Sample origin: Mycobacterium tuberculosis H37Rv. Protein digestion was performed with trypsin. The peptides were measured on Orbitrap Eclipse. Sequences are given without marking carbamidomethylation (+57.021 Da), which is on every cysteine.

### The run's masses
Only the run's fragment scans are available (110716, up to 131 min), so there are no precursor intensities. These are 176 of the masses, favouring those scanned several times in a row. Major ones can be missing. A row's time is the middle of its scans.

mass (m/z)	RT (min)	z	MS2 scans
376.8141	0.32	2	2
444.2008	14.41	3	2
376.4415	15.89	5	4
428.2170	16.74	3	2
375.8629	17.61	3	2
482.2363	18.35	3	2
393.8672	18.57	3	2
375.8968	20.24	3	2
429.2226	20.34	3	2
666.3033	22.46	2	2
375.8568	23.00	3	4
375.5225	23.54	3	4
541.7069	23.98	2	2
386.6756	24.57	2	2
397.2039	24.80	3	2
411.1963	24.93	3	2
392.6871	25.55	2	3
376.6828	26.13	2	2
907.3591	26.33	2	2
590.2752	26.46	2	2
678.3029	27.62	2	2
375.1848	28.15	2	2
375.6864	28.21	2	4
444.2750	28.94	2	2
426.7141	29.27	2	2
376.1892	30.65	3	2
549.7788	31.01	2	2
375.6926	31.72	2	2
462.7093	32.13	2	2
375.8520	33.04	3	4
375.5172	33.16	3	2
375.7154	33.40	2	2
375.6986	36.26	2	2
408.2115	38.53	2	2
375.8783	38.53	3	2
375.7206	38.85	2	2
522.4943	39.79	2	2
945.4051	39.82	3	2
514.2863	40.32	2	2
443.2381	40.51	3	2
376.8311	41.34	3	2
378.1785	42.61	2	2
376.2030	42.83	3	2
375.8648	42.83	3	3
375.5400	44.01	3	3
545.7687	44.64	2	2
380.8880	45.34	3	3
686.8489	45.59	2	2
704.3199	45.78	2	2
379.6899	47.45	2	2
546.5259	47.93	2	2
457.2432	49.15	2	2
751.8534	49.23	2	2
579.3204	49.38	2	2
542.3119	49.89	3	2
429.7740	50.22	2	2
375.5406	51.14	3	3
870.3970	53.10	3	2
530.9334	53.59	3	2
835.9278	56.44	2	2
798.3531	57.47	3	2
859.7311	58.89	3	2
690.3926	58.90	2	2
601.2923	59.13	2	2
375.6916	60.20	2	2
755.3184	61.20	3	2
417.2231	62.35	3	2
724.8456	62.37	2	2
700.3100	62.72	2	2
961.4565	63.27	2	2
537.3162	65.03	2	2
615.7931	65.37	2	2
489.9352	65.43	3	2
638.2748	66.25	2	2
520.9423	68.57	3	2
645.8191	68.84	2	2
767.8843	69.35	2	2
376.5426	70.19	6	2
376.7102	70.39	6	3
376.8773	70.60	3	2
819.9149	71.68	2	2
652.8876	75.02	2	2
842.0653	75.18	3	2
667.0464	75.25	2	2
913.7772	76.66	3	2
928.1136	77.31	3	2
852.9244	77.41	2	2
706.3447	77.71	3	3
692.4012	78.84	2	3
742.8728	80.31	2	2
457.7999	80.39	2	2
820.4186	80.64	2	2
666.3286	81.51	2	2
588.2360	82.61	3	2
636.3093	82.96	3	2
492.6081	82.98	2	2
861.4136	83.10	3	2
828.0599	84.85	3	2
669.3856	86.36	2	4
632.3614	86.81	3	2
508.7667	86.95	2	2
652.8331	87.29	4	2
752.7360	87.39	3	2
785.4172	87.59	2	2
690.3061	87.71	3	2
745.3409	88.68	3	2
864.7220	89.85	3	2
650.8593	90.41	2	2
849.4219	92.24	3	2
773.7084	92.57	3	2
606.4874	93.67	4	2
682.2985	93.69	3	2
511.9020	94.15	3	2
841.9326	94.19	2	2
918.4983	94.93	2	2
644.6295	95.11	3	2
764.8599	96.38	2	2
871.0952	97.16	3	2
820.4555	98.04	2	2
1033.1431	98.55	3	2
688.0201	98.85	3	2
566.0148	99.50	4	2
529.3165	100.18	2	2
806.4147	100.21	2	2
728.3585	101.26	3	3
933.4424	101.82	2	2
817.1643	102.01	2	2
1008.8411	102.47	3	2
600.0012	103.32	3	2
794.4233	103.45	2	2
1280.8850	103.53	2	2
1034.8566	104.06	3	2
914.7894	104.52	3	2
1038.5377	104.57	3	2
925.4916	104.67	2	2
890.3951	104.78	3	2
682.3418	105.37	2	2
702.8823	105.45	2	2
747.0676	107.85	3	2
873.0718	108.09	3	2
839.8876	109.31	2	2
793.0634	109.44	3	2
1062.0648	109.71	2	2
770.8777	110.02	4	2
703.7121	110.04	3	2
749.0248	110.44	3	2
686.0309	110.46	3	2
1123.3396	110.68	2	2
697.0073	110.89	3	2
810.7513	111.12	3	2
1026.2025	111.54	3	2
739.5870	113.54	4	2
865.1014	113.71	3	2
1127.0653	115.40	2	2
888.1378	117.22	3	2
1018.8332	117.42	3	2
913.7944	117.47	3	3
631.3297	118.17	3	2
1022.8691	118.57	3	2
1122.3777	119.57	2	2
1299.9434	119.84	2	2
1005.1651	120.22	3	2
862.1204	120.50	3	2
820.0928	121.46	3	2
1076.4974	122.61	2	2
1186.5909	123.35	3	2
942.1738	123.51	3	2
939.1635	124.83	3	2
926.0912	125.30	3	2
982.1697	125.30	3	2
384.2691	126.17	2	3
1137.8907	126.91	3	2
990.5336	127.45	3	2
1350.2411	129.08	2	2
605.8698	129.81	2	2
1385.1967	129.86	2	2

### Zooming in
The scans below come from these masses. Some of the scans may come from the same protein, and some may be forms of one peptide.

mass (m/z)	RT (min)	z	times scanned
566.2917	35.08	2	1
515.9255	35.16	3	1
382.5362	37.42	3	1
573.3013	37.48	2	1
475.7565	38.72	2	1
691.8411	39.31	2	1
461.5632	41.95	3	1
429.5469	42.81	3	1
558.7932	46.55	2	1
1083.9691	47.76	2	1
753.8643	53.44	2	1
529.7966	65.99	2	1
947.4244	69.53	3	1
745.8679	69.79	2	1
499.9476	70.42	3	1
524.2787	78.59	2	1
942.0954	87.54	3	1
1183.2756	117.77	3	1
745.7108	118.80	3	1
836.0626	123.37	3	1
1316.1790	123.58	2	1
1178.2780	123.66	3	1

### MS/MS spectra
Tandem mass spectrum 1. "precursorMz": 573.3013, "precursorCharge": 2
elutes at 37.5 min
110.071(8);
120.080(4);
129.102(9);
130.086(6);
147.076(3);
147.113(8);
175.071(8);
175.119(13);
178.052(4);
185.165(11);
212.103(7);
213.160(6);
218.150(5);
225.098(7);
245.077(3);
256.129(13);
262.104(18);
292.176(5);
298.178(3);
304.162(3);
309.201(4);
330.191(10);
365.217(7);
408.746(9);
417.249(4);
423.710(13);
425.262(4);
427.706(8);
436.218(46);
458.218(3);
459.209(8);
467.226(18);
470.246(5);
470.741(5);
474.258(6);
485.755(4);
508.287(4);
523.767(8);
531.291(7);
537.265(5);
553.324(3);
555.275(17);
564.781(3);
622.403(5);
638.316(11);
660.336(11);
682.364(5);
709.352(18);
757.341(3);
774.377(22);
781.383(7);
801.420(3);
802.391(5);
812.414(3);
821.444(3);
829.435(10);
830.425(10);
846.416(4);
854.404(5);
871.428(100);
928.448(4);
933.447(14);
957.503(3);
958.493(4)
Annotation:
110.07  imm. H
120.08  imm. F
129.10  y1-H2O
130.09  y1-NH3
147.11  y1
185.17  a2
213.16  b2
218.15  y2
365.22  y3
423.71  y8++
458.22  y9-H2O++
467.23  y9++
508.29  b5
523.77  y10++
537.27  y5
564.78  p-NH3++
638.32  y6
709.35  y7
781.38  b8
846.42  y8
928.45  b9
933.45  y9
Call: VLSHATGDFAK
Match confidence: 99%

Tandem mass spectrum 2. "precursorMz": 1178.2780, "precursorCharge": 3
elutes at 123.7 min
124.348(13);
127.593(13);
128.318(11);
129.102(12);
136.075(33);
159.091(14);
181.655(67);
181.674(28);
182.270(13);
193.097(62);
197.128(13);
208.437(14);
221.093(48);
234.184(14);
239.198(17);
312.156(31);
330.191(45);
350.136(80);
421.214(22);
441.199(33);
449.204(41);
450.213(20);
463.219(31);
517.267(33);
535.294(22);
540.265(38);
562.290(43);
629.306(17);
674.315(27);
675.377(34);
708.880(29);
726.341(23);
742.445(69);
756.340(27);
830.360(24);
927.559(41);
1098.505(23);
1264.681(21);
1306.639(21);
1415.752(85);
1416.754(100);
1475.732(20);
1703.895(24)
Annotation:
129.10  y1-H2O
136.08  imm. Y
159.09  imm. W
193.10  a2
221.09  b2
312.16  int(DPV)
350.14  b3
441.20  int(PVDE)
449.20  b4
540.27  int(PVDEV)
562.29  b5
674.32  int(PEFDGK)
675.38  b6
742.45  y7
927.56  y9
1415.75  y13
1416.75  y13 isotope
Call: GYEVLLLTDPVDEVWVGMVPEFDGKPLQSVAK as its M+2 isotope
Match confidence: 90%

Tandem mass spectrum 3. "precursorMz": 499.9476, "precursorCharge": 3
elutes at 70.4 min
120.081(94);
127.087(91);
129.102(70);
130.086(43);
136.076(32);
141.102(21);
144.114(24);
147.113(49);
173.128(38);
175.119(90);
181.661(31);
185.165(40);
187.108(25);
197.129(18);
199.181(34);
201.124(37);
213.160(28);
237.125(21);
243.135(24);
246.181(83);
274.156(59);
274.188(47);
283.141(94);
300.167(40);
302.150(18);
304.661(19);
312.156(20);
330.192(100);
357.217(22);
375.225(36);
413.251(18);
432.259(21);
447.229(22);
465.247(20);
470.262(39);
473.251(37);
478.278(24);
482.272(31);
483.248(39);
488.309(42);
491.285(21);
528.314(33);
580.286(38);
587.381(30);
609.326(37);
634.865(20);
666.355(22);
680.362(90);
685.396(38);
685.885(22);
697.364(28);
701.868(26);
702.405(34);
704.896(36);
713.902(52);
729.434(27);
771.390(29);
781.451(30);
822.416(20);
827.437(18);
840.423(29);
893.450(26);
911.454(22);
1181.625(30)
Annotation:
129.10  y1-H2O
130.09  y1-NH3
147.11  y1
246.18  y2
312.16  int(PDV)
357.22  y3-H2O
375.23  y3
447.23  b9-H2O++
488.31  y4
587.38  y5
634.87  y11++
685.40  y12++
697.36  b7
702.41  y6
704.90  y13-H2O++
713.90  y13++
893.45  b9-H2O
911.45  b9
Call: AGTVRPDVDVLEVK
Match confidence: 99%

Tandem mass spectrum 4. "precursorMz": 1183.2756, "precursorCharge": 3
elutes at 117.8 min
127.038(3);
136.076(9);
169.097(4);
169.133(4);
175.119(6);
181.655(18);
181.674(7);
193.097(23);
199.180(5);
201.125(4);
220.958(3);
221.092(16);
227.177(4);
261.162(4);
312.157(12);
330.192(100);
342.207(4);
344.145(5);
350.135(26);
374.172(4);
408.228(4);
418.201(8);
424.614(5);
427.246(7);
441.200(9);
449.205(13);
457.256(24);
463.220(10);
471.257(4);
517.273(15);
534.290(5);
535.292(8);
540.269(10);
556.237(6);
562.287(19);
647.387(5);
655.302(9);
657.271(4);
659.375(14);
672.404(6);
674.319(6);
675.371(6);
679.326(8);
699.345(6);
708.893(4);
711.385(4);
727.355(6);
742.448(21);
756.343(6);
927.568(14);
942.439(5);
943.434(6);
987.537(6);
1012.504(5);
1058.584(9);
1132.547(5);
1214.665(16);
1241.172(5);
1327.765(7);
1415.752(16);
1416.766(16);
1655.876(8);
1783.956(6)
Annotation:
136.08  imm. Y
193.10  a2
201.13  y2-NH3
221.09  b2
312.16  int(DPV)
344.15  int(VDE)
350.14  b3
374.17  int(PEF)
441.20  int(PVDE)
449.21  b4
534.29  a5
535.29  a5 isotope
540.27  int(PVDEV)
562.29  b5
674.32  int(PEFDGK)
675.37  b6
742.45  y7
927.57  y9
1415.75  y13
1416.77  y13 isotope
Call: GYEVLLLTDPVDEVWVGM[Oxidation]VPEFDGKPLQSVAK as its M+1 isotope
Match confidence: 85%
Alternative assignments: GYEVLLLTDPVDEVW[Oxidation]VGMVPEFDGKPLQSVAK as its M+1 isotope 5%
The peaks do not settle the modification site.

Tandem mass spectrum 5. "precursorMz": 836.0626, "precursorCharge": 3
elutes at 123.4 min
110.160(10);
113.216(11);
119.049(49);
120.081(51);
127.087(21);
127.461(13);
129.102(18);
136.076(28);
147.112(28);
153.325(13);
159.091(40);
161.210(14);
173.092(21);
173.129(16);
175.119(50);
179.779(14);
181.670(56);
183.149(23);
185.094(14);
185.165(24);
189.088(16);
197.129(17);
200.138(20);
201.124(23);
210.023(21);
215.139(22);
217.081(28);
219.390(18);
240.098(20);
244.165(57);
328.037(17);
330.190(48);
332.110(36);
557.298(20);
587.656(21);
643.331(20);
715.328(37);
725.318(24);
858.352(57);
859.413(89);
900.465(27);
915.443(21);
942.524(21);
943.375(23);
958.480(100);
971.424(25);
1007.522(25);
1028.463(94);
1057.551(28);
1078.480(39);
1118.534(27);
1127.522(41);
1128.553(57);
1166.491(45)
Annotation:
120.08  imm. F
129.10  y1-H2O
147.11  y1
159.09  imm. W
189.09  a2
217.08  b2
244.17  y2
332.11  b3
859.41  y8
958.48  y9
1057.55  y10
Call: TDDPGSGFTTVWNAVVSELNGDPK
Match confidence: 90%

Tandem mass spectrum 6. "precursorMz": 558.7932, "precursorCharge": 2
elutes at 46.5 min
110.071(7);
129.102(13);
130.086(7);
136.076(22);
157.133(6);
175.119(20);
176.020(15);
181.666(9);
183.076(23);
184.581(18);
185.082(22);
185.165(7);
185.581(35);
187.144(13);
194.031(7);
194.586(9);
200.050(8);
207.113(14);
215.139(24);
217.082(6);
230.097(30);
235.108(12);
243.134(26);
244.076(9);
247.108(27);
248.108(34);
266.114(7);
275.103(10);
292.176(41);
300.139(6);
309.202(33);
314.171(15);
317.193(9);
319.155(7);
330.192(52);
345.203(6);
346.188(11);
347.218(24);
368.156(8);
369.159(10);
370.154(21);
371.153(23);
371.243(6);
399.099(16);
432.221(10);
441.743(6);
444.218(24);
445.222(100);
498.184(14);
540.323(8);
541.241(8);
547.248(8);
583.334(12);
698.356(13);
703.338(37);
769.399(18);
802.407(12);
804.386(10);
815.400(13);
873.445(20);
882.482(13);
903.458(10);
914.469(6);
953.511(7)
Annotation:
110.07  imm. H
136.08  imm. Y
175.12  y1
207.11  a2
235.11  b2
441.74  y8++
583.33  y5
698.36  y6
769.40  y7
882.48  y8
953.51  y9
Call: YALADSHLAR
Match confidence: 90%

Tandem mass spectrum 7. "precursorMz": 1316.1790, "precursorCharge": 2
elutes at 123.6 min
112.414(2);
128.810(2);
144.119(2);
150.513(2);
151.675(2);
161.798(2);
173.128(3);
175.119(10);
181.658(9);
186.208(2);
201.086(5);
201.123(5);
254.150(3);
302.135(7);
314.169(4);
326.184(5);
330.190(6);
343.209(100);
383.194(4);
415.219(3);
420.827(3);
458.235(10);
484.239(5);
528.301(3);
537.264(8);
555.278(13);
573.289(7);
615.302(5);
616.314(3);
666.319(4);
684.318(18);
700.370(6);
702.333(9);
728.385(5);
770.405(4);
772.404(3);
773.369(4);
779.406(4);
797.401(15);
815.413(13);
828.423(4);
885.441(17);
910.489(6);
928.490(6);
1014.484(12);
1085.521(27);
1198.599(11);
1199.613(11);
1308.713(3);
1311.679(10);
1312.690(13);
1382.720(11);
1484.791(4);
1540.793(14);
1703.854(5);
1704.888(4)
Annotation:
173.13  a2
175.12  y1
201.09  int(AE)
201.12  b2
254.15  b3-H2O
302.14  int(AET)
314.17  int(LAE)
326.18  y3-NH3
343.21  y3
383.19  b4-H2O
415.22  int(LAET)
458.24  y4
484.24  b5-H2O
555.28  b6-H2O
573.29  b6
684.32  b7-H2O
700.37  y6
702.33  b7
797.40  b8-H2O
815.41  b8
828.42  y8
885.44  y9
910.49  b9-H2O
928.49  b9
1014.48  y10
1085.52  y11
1198.60  y12
1199.61  y12 isotope
1311.68  y13
1312.69  y13 isotope
1382.72  y14
1540.79  y16
1703.85  y17
Call: SLAETAELLYGTALLAEGGALEDPAR
Match confidence: 99%

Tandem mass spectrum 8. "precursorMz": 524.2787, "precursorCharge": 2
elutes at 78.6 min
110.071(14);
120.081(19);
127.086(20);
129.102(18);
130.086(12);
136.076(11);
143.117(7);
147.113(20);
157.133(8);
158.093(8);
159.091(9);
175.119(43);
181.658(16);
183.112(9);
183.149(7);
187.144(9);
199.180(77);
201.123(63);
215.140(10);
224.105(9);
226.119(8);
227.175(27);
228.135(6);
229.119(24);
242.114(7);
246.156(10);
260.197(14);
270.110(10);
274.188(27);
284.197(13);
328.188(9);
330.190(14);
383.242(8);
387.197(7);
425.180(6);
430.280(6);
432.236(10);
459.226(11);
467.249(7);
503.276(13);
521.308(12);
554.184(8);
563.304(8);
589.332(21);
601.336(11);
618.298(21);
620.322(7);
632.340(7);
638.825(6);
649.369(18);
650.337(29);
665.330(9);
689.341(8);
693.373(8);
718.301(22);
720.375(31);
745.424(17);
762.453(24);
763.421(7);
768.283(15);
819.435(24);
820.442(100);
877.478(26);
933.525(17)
Annotation:
158.09  y1-NH3
175.12  y1
201.12  a2
229.12  b2
274.19  y2
328.19  b3
459.23  b4
589.33  y5
720.38  y6
819.44  y7
Call: DIVMLSDVR
Match confidence: 99%
Likely co-fragmented peptide: LLGLSSSELK (2+), giving y1 147.11, b2 227.18, y2 260.20, b3 284.20, y5 563.30, y6 650.34, y7 763.42, y8 820.44, y9 933.53

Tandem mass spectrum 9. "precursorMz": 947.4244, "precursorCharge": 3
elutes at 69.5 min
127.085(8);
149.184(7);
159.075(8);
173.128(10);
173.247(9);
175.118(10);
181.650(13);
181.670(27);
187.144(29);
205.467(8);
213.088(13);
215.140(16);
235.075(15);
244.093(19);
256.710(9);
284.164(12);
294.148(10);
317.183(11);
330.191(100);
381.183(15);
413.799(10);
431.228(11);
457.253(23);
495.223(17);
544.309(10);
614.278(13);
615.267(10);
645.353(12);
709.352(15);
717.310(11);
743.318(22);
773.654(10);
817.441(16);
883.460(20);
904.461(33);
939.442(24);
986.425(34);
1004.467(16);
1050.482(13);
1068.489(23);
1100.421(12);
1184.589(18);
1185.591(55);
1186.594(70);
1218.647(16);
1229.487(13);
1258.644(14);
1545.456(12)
Annotation:
244.09  int(EGG)
294.15  y2
317.18  y3-CH4SO
381.18  y3
431.23  y4-CH4SO
495.22  y4
544.31  y5-CH4SO
614.28  b6
645.35  y6-CH4SO
709.35  y6
743.32  b7
939.44  y8
1050.48  y9-H2O
1068.49  y9
1229.49  b13
Call: TPASQEEGGEGGEETVTIETETLNSM[Oxidation]K
Match confidence: 90%

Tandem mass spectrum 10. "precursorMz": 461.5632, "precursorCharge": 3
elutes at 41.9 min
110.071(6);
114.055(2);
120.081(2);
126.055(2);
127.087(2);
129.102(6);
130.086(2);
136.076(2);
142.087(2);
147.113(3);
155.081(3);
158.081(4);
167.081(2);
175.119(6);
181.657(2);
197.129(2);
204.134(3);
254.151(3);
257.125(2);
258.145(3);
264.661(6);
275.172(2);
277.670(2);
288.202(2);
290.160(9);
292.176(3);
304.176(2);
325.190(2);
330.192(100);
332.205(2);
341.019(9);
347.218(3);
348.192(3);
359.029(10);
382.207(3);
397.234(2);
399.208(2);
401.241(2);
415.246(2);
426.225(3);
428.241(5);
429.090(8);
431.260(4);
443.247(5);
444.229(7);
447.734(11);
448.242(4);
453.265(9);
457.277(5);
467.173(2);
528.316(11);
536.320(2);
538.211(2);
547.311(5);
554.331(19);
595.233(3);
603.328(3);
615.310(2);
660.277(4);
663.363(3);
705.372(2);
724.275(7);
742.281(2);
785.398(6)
Annotation:
110.07  imm. H
129.10  y1-H2O
130.09  y1-NH3
147.11  y1
258.15  y2-NH3
264.66  y5++
275.17  y2
431.26  y4
467.17  b4-H2O
528.32  y5
538.21  b5-H2O
595.23  b6-H2O
724.28  b7-H2O
742.28  b7
Call: EM[Oxidation]AHAGELPGVQK
Match confidence: 90%

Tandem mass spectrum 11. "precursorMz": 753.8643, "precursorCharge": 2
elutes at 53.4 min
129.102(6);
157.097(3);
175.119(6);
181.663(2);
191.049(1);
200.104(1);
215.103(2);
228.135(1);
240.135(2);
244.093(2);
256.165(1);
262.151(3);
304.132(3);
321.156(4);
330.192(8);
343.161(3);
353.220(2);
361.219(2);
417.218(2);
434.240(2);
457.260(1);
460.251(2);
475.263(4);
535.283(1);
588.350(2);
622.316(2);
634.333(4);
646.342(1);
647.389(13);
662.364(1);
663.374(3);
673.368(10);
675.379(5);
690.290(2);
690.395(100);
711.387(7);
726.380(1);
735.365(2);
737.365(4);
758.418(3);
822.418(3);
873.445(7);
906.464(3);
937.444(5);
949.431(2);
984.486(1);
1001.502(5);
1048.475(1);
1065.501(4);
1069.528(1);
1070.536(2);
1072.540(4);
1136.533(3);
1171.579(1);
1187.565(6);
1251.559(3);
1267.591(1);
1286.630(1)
Annotation:
129.10  a2
157.10  b2
175.12  y1
256.17  b3
262.15  y2
361.22  y3
475.26  y4
588.35  y5
675.38  y6
758.42  y7-CH4SO
822.42  y7
873.45  y8-CH4SO
937.44  y8
1001.50  y9-CH4SO
1048.48  y9-NH3
1065.50  y9
1072.54  y10-CH4SO
1136.53  y10
1187.57  y11-CH4SO
1251.56  y11
1286.63  y12-CH4SO
Call: GVVDAQDM[Oxidation]SLNVSR
Match confidence: 99%

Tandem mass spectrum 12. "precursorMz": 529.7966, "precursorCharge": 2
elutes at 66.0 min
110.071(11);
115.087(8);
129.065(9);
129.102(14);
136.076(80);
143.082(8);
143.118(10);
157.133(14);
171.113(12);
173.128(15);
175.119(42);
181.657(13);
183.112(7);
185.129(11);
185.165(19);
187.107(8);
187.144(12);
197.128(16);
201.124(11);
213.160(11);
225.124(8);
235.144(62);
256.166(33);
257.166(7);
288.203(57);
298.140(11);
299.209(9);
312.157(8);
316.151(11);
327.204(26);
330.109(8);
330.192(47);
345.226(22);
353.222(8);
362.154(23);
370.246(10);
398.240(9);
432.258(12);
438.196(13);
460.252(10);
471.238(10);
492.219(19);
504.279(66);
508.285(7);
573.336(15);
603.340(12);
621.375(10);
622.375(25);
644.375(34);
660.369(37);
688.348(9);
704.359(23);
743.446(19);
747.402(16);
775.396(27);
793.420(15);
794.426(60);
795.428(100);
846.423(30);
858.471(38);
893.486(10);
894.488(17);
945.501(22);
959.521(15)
Annotation:
173.13  a2
175.12  y1
183.11  b2-H2O
201.12  b2
288.20  y2
298.14  b3-H2O
316.15  b3
345.23  y3
460.25  y4
573.34  y5
644.38  y6
743.45  y7
858.47  y8
959.52  y9
Call: VTDVALDGLR
Match confidence: 99%

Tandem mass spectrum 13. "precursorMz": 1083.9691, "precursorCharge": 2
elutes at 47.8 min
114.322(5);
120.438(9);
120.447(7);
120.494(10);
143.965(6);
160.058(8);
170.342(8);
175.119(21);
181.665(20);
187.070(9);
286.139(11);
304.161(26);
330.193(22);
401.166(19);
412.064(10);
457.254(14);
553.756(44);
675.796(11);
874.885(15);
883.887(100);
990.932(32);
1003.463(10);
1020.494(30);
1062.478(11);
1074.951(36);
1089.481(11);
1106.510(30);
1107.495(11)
Annotation:
175.12  y1
187.07  b2
286.14  b3
304.16  y2
401.17  b4
553.76  y9++
675.80  y11++
874.89  y15-H2O++
883.89  y15++
990.93  y17++
1074.95  p-H2O++
1089.48  y9-NH3
1106.51  y9
Call: GEVDLSSEEDTSEAEREER
Match confidence: 90%

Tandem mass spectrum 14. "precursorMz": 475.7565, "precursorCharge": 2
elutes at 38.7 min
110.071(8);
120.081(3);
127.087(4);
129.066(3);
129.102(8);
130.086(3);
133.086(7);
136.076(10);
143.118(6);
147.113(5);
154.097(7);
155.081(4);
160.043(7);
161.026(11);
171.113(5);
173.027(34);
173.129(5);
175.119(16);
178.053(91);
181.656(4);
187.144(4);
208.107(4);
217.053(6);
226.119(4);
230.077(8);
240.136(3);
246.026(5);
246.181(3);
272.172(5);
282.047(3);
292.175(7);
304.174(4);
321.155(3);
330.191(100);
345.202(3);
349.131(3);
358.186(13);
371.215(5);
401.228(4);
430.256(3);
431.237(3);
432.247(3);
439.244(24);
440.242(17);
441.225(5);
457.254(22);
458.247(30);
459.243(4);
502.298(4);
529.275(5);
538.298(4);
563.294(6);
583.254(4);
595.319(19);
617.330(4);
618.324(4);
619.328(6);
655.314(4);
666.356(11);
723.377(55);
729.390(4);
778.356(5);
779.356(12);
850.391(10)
Annotation:
129.07  b2
136.08  imm. Y
175.12  y1
321.16  y2-NH3
440.24  y9++
538.30  y4
595.32  y5
666.36  y6
723.38  y7
Call: AGVGAGTVYR
Match confidence: 99%

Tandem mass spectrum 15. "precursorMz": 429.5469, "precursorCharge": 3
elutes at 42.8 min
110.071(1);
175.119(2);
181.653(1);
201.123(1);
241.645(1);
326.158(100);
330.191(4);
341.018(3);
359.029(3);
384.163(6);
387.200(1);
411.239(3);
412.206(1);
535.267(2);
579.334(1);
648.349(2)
Annotation:
110.07  imm. H
175.12  y1
535.27  y4
648.35  y5
Call: SNVSNHLSCLR
Match confidence: 90%

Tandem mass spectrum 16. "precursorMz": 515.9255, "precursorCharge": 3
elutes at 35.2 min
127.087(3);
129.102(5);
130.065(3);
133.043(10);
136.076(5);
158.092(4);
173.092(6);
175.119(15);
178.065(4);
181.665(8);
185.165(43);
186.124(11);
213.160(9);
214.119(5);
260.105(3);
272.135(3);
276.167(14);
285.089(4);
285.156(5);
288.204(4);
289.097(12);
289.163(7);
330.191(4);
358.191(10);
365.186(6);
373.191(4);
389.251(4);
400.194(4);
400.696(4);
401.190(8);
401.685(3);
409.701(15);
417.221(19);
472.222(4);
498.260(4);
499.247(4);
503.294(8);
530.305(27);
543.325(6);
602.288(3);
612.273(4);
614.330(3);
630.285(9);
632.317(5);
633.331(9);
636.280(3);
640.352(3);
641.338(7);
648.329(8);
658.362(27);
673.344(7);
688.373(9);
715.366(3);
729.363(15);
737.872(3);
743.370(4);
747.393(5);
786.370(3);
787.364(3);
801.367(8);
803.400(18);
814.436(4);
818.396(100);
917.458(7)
Annotation:
158.09  y1-NH3
173.09  a2
175.12  y1
186.12  y3-H2O++
288.20  y2
389.25  y3
503.29  y4
602.29  a6
612.27  b6-H2O
614.33  y5-NH3
630.29  b6
673.34  y12++
688.37  y6
737.87  y13++
743.37  b7
786.37  y7-NH3
803.40  y7
Call: AEGRDTIN[Deamidated]GQNTIR
Match confidence: 99%

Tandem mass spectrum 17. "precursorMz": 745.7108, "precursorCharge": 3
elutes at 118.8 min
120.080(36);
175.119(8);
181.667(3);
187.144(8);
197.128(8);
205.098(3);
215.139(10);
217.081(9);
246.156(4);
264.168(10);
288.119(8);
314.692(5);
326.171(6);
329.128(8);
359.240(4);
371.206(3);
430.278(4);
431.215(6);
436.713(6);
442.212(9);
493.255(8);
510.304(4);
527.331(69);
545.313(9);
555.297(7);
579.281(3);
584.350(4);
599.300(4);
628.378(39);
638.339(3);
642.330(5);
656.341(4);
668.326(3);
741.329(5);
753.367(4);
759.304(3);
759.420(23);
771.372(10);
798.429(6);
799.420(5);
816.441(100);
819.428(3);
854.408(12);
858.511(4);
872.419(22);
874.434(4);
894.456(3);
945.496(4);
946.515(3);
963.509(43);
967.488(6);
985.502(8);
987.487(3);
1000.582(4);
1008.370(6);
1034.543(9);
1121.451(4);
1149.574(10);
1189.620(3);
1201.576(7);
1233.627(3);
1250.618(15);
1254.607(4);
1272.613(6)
Annotation:
120.08  imm. F
175.12  y1
187.14  a2
197.13  b2-H2O
205.10  int(FG)
215.14  b2
217.08  int(ES)
246.16  y2
264.17  y5++
288.12  int(TDA)
314.69  y6++
326.17  b3-H2O
329.13  int(PAC)
359.24  y3
371.21  y7-H2O++
430.28  y4
431.22  b4
442.21  int(PACL)
510.30  y5-NH3
527.33  y5
555.30  int(PACLI)
599.30  b6
628.38  y6
656.34  int(PACLIT)
741.33  b7-H2O
759.42  y7
798.43  y8-H2O
799.42  y8-NH3
816.44  y8
854.41  b8-H2O
872.42  b8
945.50  y9-H2O
963.51  y9
967.49  b9-H2O
985.50  b9
1034.54  y10
1149.57  y11
1201.58  b11
1250.62  y12
1254.61  b12-H2O
1272.61  b12
Call: LTESPACLITDAFGMTPALAR
Match confidence: 99%
Likely co-fragmented peptide: M[Oxidation]SDPDM[Oxidation]IEGIIAAVTIPVMAK (3+), giving y5 545.31, y8 858.51, y10 1000.58, b9 1008.37, b10 1121.45

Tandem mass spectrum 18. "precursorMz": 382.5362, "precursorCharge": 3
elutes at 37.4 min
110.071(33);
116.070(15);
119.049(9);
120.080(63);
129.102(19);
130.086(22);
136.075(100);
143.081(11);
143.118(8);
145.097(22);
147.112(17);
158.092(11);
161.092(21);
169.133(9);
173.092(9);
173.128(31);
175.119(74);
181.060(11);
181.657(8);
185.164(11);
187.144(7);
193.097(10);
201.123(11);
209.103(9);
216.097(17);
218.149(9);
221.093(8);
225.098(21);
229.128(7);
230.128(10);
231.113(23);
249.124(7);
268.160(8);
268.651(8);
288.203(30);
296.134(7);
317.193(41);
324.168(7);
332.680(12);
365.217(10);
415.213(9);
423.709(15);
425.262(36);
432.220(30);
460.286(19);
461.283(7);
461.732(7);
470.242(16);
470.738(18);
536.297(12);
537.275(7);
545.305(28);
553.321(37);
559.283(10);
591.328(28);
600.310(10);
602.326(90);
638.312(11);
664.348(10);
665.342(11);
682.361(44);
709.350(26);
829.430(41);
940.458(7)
Same neutral mass as scan 1, at another charge and at about the same time. The peaks in common include that scan's y1, y2, y3, y6, y7 and y8++.
Annotation:
110.07  imm. H
120.08  imm. F
129.10  y1-H2O
130.09  y1-NH3
147.11  y1
185.16  a2
201.12  y2-NH3
218.15  y2
296.13  int(SHA)
365.22  y3
423.71  y8++
591.33  b6-H2O
638.31  y6
709.35  y7
Call: VLSHATGDFAK
Match confidence: 99%
Likely co-fragmented peptide: TSQFEQHLR (3+), giving y1 175.12, y2 288.20, y3 425.26, y4 553.32, y5 682.36, y6 829.43

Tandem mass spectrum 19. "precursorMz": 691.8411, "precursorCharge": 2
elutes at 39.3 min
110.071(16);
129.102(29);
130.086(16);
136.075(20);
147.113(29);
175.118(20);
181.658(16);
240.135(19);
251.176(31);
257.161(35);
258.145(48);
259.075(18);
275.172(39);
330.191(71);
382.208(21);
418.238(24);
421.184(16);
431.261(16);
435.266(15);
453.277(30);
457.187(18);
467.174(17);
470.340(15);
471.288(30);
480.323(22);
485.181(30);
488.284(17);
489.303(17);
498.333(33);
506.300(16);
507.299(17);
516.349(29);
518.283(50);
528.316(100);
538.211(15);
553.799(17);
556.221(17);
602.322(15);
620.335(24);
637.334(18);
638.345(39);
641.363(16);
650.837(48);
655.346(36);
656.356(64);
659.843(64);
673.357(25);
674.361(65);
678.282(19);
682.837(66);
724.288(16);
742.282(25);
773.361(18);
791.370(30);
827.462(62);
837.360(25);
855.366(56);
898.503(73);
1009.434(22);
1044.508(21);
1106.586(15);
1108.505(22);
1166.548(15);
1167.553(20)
The same neutral mass as scan 10, in a different charge state, but 3 min earlier. Shared peaks include scan 10's b7, y1, y2, y4 and y5.
Annotation:
110.07  imm. H
129.10  y1-H2O
130.09  y1-NH3
147.11  y1
257.16  y2-H2O
258.15  y2-NH3
259.08  b2-H2O
275.17  y2
382.21  int(PGVQ)
421.18  b4-CH4SO
431.26  y4
457.19  a4
467.17  b4-H2O
485.18  b4
518.28  y10++
528.32  y5
538.21  b5-H2O
553.80  y11++
556.22  b5
659.84  p-CH4SO++
678.28  b7-CH4SO
682.84  p-H2O++
742.28  b7
791.37  b8-CH4SO
827.46  y8
837.36  b8-H2O
855.37  b8
898.50  y9
1009.43  b10
1044.51  b11-CH4SO
1106.59  y11
1108.51  b11
Call: EM[Oxidation]AHAGELPGVQK
Match confidence: 99%

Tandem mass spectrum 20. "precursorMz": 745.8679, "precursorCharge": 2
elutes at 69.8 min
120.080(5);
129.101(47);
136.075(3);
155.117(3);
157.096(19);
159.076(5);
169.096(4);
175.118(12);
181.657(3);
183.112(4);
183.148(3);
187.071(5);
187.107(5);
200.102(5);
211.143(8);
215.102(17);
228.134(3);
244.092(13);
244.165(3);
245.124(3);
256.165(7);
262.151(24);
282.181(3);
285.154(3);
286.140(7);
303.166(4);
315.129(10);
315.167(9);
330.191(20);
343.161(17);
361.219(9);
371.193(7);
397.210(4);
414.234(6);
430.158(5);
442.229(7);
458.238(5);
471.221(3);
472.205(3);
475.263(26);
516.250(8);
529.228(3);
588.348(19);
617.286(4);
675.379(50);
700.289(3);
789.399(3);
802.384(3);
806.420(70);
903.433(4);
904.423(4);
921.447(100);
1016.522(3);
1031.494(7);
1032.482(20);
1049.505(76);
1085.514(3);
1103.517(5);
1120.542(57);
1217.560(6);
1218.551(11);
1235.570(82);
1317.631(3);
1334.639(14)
Compared with scan 11, this peptide measures about 15.99 Da lighter. The peaks in common include that scan's b2, b3, y1, y2, y3, y4, y5 and y6. Moved by the same mass: scan 11's y7 to 806.42, y8 to 921.45, y9 to 1049.51, y10 to 1120.54, y11 to 1235.57.
Annotation:
129.10  a2
157.10  b2
159.08  int(DA-CO)
169.10  int(VS-H2O)
175.12  y1
187.07  int(DA)
187.11  int(VS)
200.10  int(AQ)
215.10  int(VD)
228.13  int(LN)
244.09  int(QD)
245.12  y2-NH3
256.17  b3
262.15  y2
286.14  int(VDA)
315.13  int(DAQ)
315.17  int(SLN)
361.22  y3
371.19  b4
414.23  a5
430.16  int(DAQD)
442.23  b5
458.24  y4-NH3
475.26  y4
516.25  y9-H2O++
588.35  y5
675.38  y6
789.40  y7-NH3
806.42  y7
903.43  y8-H2O
904.42  y8-NH3
921.45  y8
1031.49  y9-H2O
1032.48  y9-NH3
1049.51  y9
1103.52  y10-NH3
1120.54  y10
1217.56  y11-H2O
1218.55  y11-NH3
1235.57  y11
1334.64  y12
Call: GVVDAQDMSLNVSR
Match confidence: 99%

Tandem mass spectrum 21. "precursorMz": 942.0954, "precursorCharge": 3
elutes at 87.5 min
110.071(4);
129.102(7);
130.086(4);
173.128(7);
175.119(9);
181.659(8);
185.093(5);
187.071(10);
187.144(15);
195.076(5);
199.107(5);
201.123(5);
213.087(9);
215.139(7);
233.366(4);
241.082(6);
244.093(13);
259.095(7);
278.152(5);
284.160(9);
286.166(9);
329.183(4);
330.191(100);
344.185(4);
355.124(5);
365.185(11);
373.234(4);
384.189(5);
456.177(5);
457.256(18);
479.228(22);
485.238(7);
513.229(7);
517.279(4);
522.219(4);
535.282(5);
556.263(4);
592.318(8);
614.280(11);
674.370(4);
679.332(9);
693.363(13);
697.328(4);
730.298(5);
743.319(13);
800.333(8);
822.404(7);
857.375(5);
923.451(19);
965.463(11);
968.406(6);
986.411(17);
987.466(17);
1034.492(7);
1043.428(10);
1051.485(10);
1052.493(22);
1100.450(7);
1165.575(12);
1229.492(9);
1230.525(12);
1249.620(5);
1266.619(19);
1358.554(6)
Against scan 9, the neutral mass is about 15.99 Da lighter. Recurring here: that scan's b6, b7 and b13. Shifted by that mass: that scan's y3 to 365.19, y4 to 479.23, y6 to 693.36, y8 to 923.45, y9 to 1052.49.
Annotation:
129.10  y1-H2O
130.09  y1-NH3
173.13  int(TV-CO)
187.07  int(EG)
187.14  int(TI-CO)
199.11  b2
201.12  int(TV)
215.14  int(TI)
244.09  int(EGG)
278.15  y2
329.18  int(TLN)
365.19  y3
384.19  int(PASQ)
479.23  y4
485.24  b5
513.23  int(PASQE)
592.32  y5
614.28  b6
693.36  y6
743.32  b7
800.33  b8
822.40  y7
857.38  b9
923.45  y8
968.41  b10-H2O
986.41  b10
1034.49  y9-H2O
1043.43  b11
1052.49  y9
1100.45  b12
1165.58  y10
1229.49  b13
1249.62  y11-NH3
1266.62  y11
1358.55  b14
Call: TPASQEEGGEGGEETVTIETETLNSMK
Match confidence: 98%

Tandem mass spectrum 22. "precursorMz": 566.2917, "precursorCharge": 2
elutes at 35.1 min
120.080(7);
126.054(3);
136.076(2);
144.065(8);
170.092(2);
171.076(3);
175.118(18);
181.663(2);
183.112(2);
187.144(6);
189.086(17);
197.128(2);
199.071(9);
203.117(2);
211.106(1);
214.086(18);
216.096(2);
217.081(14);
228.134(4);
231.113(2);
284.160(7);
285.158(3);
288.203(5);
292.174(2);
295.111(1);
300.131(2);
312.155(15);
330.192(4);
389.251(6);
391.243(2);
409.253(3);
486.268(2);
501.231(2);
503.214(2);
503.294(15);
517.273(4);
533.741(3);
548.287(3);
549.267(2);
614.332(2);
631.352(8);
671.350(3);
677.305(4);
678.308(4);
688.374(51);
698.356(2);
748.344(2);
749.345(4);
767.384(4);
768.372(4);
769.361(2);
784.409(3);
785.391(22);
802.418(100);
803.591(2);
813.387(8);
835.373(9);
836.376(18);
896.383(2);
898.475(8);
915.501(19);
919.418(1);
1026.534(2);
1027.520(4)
Relative to scan 16, the neutral mass is about 414.19 Da lighter. Recurring here: scan 16's y1, y2, y3, y4 and y6.
Annotation:
175.12  y1
189.09  a2
199.07  b2-H2O
216.10  int(NT)
217.08  b2
228.13  int(IN)
285.16  int(ING)
288.20  y2
300.13  int(NGQ)
312.16  b3-H2O
389.25  y3
486.27  y4-NH3
501.23  b5
503.29  y4
614.33  y5-NH3
631.35  y5
671.35  y6-NH3
688.37  y6
784.41  y7-H2O
785.39  y7-NH3
802.42  y7
898.48  y8-NH3
915.50  y8
Call: DTINGQNTIR
Match confidence: 99%
Likely co-fragmented peptide: FM[Oxidation]SACGVADR (2+), giving b2 295.11, y5 517.27, y6 677.31, y7 748.34, y8 835.37

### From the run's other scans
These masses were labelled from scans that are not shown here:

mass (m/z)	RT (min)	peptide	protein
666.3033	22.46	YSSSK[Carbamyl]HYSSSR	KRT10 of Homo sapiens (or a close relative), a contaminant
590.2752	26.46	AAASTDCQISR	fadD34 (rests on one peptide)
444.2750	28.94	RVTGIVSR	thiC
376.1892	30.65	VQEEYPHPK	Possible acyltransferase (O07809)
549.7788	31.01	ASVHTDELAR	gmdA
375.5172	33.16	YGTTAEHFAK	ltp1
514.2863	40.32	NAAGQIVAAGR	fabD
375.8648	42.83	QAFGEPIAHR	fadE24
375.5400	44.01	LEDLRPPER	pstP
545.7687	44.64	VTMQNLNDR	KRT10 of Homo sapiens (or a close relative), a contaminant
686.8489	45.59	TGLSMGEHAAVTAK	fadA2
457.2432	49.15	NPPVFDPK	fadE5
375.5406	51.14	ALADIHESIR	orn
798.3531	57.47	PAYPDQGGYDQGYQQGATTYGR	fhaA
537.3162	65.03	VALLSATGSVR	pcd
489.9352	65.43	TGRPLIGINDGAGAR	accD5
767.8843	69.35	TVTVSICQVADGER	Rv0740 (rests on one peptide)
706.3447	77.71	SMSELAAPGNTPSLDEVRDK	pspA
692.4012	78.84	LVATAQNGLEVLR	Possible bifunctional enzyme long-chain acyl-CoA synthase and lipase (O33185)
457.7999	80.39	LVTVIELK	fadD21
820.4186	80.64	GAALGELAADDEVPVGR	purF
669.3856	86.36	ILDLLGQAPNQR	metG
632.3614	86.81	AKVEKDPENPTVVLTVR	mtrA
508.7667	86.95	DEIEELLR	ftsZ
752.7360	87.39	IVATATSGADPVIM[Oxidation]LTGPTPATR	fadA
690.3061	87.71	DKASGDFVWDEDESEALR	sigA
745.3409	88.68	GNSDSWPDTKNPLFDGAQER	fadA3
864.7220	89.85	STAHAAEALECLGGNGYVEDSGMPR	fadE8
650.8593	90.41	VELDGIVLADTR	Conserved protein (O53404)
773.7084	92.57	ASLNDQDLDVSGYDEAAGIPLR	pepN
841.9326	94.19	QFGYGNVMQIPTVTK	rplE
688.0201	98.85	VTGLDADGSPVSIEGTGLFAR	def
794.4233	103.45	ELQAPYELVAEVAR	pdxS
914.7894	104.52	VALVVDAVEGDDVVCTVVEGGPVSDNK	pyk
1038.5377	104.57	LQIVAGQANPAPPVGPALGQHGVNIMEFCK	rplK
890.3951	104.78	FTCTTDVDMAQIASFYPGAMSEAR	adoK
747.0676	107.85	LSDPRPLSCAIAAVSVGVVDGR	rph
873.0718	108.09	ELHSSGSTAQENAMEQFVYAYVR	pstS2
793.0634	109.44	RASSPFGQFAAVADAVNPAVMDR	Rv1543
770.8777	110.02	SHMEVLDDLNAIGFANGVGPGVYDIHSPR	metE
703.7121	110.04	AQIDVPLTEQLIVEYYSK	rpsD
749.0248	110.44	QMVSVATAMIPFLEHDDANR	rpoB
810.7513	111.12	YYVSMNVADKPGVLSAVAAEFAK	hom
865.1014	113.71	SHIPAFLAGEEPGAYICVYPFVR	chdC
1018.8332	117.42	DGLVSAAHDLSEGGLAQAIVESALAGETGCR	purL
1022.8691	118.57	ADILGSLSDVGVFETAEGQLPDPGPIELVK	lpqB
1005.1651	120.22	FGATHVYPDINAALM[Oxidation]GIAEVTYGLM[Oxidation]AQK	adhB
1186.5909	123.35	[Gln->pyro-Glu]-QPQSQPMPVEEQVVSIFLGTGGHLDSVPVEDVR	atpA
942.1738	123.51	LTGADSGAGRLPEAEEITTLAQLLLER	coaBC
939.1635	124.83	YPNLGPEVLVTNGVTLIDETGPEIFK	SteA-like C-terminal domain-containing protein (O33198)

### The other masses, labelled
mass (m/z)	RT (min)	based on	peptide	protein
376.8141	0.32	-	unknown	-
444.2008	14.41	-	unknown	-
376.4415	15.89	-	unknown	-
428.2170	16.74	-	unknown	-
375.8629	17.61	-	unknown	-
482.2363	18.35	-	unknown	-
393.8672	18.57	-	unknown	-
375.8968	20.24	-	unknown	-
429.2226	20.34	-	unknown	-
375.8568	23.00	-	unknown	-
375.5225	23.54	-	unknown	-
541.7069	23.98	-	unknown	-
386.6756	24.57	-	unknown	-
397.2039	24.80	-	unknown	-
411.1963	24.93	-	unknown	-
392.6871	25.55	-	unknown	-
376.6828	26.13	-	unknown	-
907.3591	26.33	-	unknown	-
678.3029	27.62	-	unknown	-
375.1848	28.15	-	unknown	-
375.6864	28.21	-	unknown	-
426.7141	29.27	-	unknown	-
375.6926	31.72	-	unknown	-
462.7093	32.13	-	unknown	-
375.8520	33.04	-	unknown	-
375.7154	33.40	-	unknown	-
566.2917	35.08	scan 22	DTINGQNTIR	lprG
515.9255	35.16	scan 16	AEGRDTIN[Deamidated]GQNTIR	lprG
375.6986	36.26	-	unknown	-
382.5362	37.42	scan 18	VLSHATGDFAK	Probable conserved Mce associated protein (O07421)
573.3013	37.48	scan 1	VLSHATGDFAK	Probable conserved Mce associated protein (O07421)
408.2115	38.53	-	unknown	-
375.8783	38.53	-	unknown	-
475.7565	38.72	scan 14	AGVGAGTVYR	Possible transcriptional regulatory protein (Possibly TetR-family) (O53612)
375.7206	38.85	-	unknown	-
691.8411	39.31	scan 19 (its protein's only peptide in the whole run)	EM[Oxidation]AHAGELPGVQK	rpsZ (rests on one peptide)
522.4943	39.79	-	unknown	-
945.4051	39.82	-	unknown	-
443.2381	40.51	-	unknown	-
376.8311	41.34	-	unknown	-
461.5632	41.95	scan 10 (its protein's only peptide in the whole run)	EM[Oxidation]AHAGELPGVQK	rpsZ (rests on one peptide)
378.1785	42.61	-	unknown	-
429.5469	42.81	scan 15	SNVSNHLSCLR	cmtR
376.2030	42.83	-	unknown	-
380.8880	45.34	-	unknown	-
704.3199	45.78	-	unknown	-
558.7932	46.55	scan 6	YALADSHLAR	cmtR
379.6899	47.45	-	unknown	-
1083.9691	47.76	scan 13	GEVDLSSEEDTSEAEREER	htpG
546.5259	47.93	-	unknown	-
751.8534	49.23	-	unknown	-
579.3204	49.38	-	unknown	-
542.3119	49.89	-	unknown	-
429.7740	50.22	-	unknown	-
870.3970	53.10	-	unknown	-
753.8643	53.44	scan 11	GVVDAQDM[Oxidation]SLNVSR	htpG
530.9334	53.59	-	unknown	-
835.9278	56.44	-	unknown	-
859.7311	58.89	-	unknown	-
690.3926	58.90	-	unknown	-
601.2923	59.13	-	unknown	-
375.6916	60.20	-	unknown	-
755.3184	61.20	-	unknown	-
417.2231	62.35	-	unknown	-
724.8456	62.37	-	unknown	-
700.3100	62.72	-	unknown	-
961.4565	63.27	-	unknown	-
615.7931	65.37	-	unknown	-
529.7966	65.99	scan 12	VTDVALDGLR	Possible transcriptional regulatory protein (Possibly TetR-family) (O53612)
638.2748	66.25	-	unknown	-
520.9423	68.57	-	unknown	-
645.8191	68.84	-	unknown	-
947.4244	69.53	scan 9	TPASQEEGGEGGEETVTIETETLNSM[Oxidation]K	htpG
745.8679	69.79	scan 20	GVVDAQDMSLNVSR	htpG
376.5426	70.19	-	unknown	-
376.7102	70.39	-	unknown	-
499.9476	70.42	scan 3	AGTVRPDVDVLEVK	Possible transcriptional regulatory protein (Possibly TetR-family) (O53612)
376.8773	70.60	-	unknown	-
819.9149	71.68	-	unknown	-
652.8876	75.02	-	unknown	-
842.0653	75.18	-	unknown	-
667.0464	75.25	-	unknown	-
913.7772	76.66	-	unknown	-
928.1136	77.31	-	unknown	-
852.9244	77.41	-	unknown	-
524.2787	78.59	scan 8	DIVMLSDVR	Probable conserved Mce associated protein (O07421)
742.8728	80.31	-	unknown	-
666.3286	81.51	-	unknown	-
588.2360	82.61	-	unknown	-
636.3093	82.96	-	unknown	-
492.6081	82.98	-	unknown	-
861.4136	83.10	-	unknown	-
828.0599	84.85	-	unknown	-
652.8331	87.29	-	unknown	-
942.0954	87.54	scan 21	TPASQEEGGEGGEETVTIETETLNSMK	htpG
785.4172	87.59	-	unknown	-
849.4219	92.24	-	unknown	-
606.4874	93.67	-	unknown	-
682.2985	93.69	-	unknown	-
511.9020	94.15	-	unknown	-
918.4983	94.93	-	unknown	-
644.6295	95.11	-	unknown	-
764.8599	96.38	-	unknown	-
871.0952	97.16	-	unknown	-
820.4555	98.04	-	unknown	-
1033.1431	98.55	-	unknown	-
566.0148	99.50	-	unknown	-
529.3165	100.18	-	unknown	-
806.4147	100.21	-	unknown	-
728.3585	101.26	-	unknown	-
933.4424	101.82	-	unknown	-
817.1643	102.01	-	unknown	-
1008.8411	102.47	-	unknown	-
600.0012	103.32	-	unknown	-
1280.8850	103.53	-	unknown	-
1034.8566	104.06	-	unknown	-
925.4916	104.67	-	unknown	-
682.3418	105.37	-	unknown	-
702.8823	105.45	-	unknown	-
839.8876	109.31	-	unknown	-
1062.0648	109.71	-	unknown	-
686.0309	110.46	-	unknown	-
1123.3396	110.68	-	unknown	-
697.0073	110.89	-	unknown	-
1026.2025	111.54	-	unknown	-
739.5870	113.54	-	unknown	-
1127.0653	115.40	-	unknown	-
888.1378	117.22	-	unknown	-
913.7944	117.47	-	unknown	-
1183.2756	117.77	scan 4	GYEVLLLTDPVDEVWVGM[Oxidation]VPEFDGKPLQSVAK as its M+1 isotope (site uncertain)	htpG
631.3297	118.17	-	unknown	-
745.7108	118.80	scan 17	LTESPACLITDAFGMTPALAR	htpG
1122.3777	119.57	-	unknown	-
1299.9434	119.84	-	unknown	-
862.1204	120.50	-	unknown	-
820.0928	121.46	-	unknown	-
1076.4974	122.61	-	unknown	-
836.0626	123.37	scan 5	TDDPGSGFTTVWNAVVSELNGDPK	dnaA
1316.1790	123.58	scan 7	SLAETAELLYGTALLAEGGALEDPAR	htpG
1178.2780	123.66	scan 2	GYEVLLLTDPVDEVWVGMVPEFDGKPLQSVAK as its M+2 isotope	htpG
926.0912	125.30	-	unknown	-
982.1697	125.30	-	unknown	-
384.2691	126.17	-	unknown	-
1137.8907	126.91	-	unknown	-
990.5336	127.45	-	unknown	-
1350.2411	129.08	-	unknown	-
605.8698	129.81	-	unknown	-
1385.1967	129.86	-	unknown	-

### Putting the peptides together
- Scans 1, 8 and 18: 2 peptides of Probable conserved Mce associated protein (Rv0177, O07421). These scans cover residues 63-71 and 92-102 of its 184 residues.
- Scans 2, 4, 7, 9, 11, 13, 17, 20 and 21: 6 peptides of Chaperone protein HtpG (htpG, P9WMJ7). These scans cover residues 222-248, 340-353, 469-519, 547-567 and 609-634 of its 647 residues.
- Scans 3, 12 and 14: 3 peptides of Possible transcriptional regulatory protein (Possibly TetR-family) (Rv0067c, O53612). These scans cover residues 43-52, 143-156 and 176-185 of its 189 residues.
- Scans 6 and 15: 2 peptides of HTH-type transcriptional regulator CmtR (cmtR, P9WMI9). These scans cover residues 49-59 and 75-84 of its 118 residues.
- Scans 16 and 22: 2 peptides of Lipoarabinomannan carrier protein LprG (lprG, P9WK45). These scans cover residues 154-167 of its 236 residues.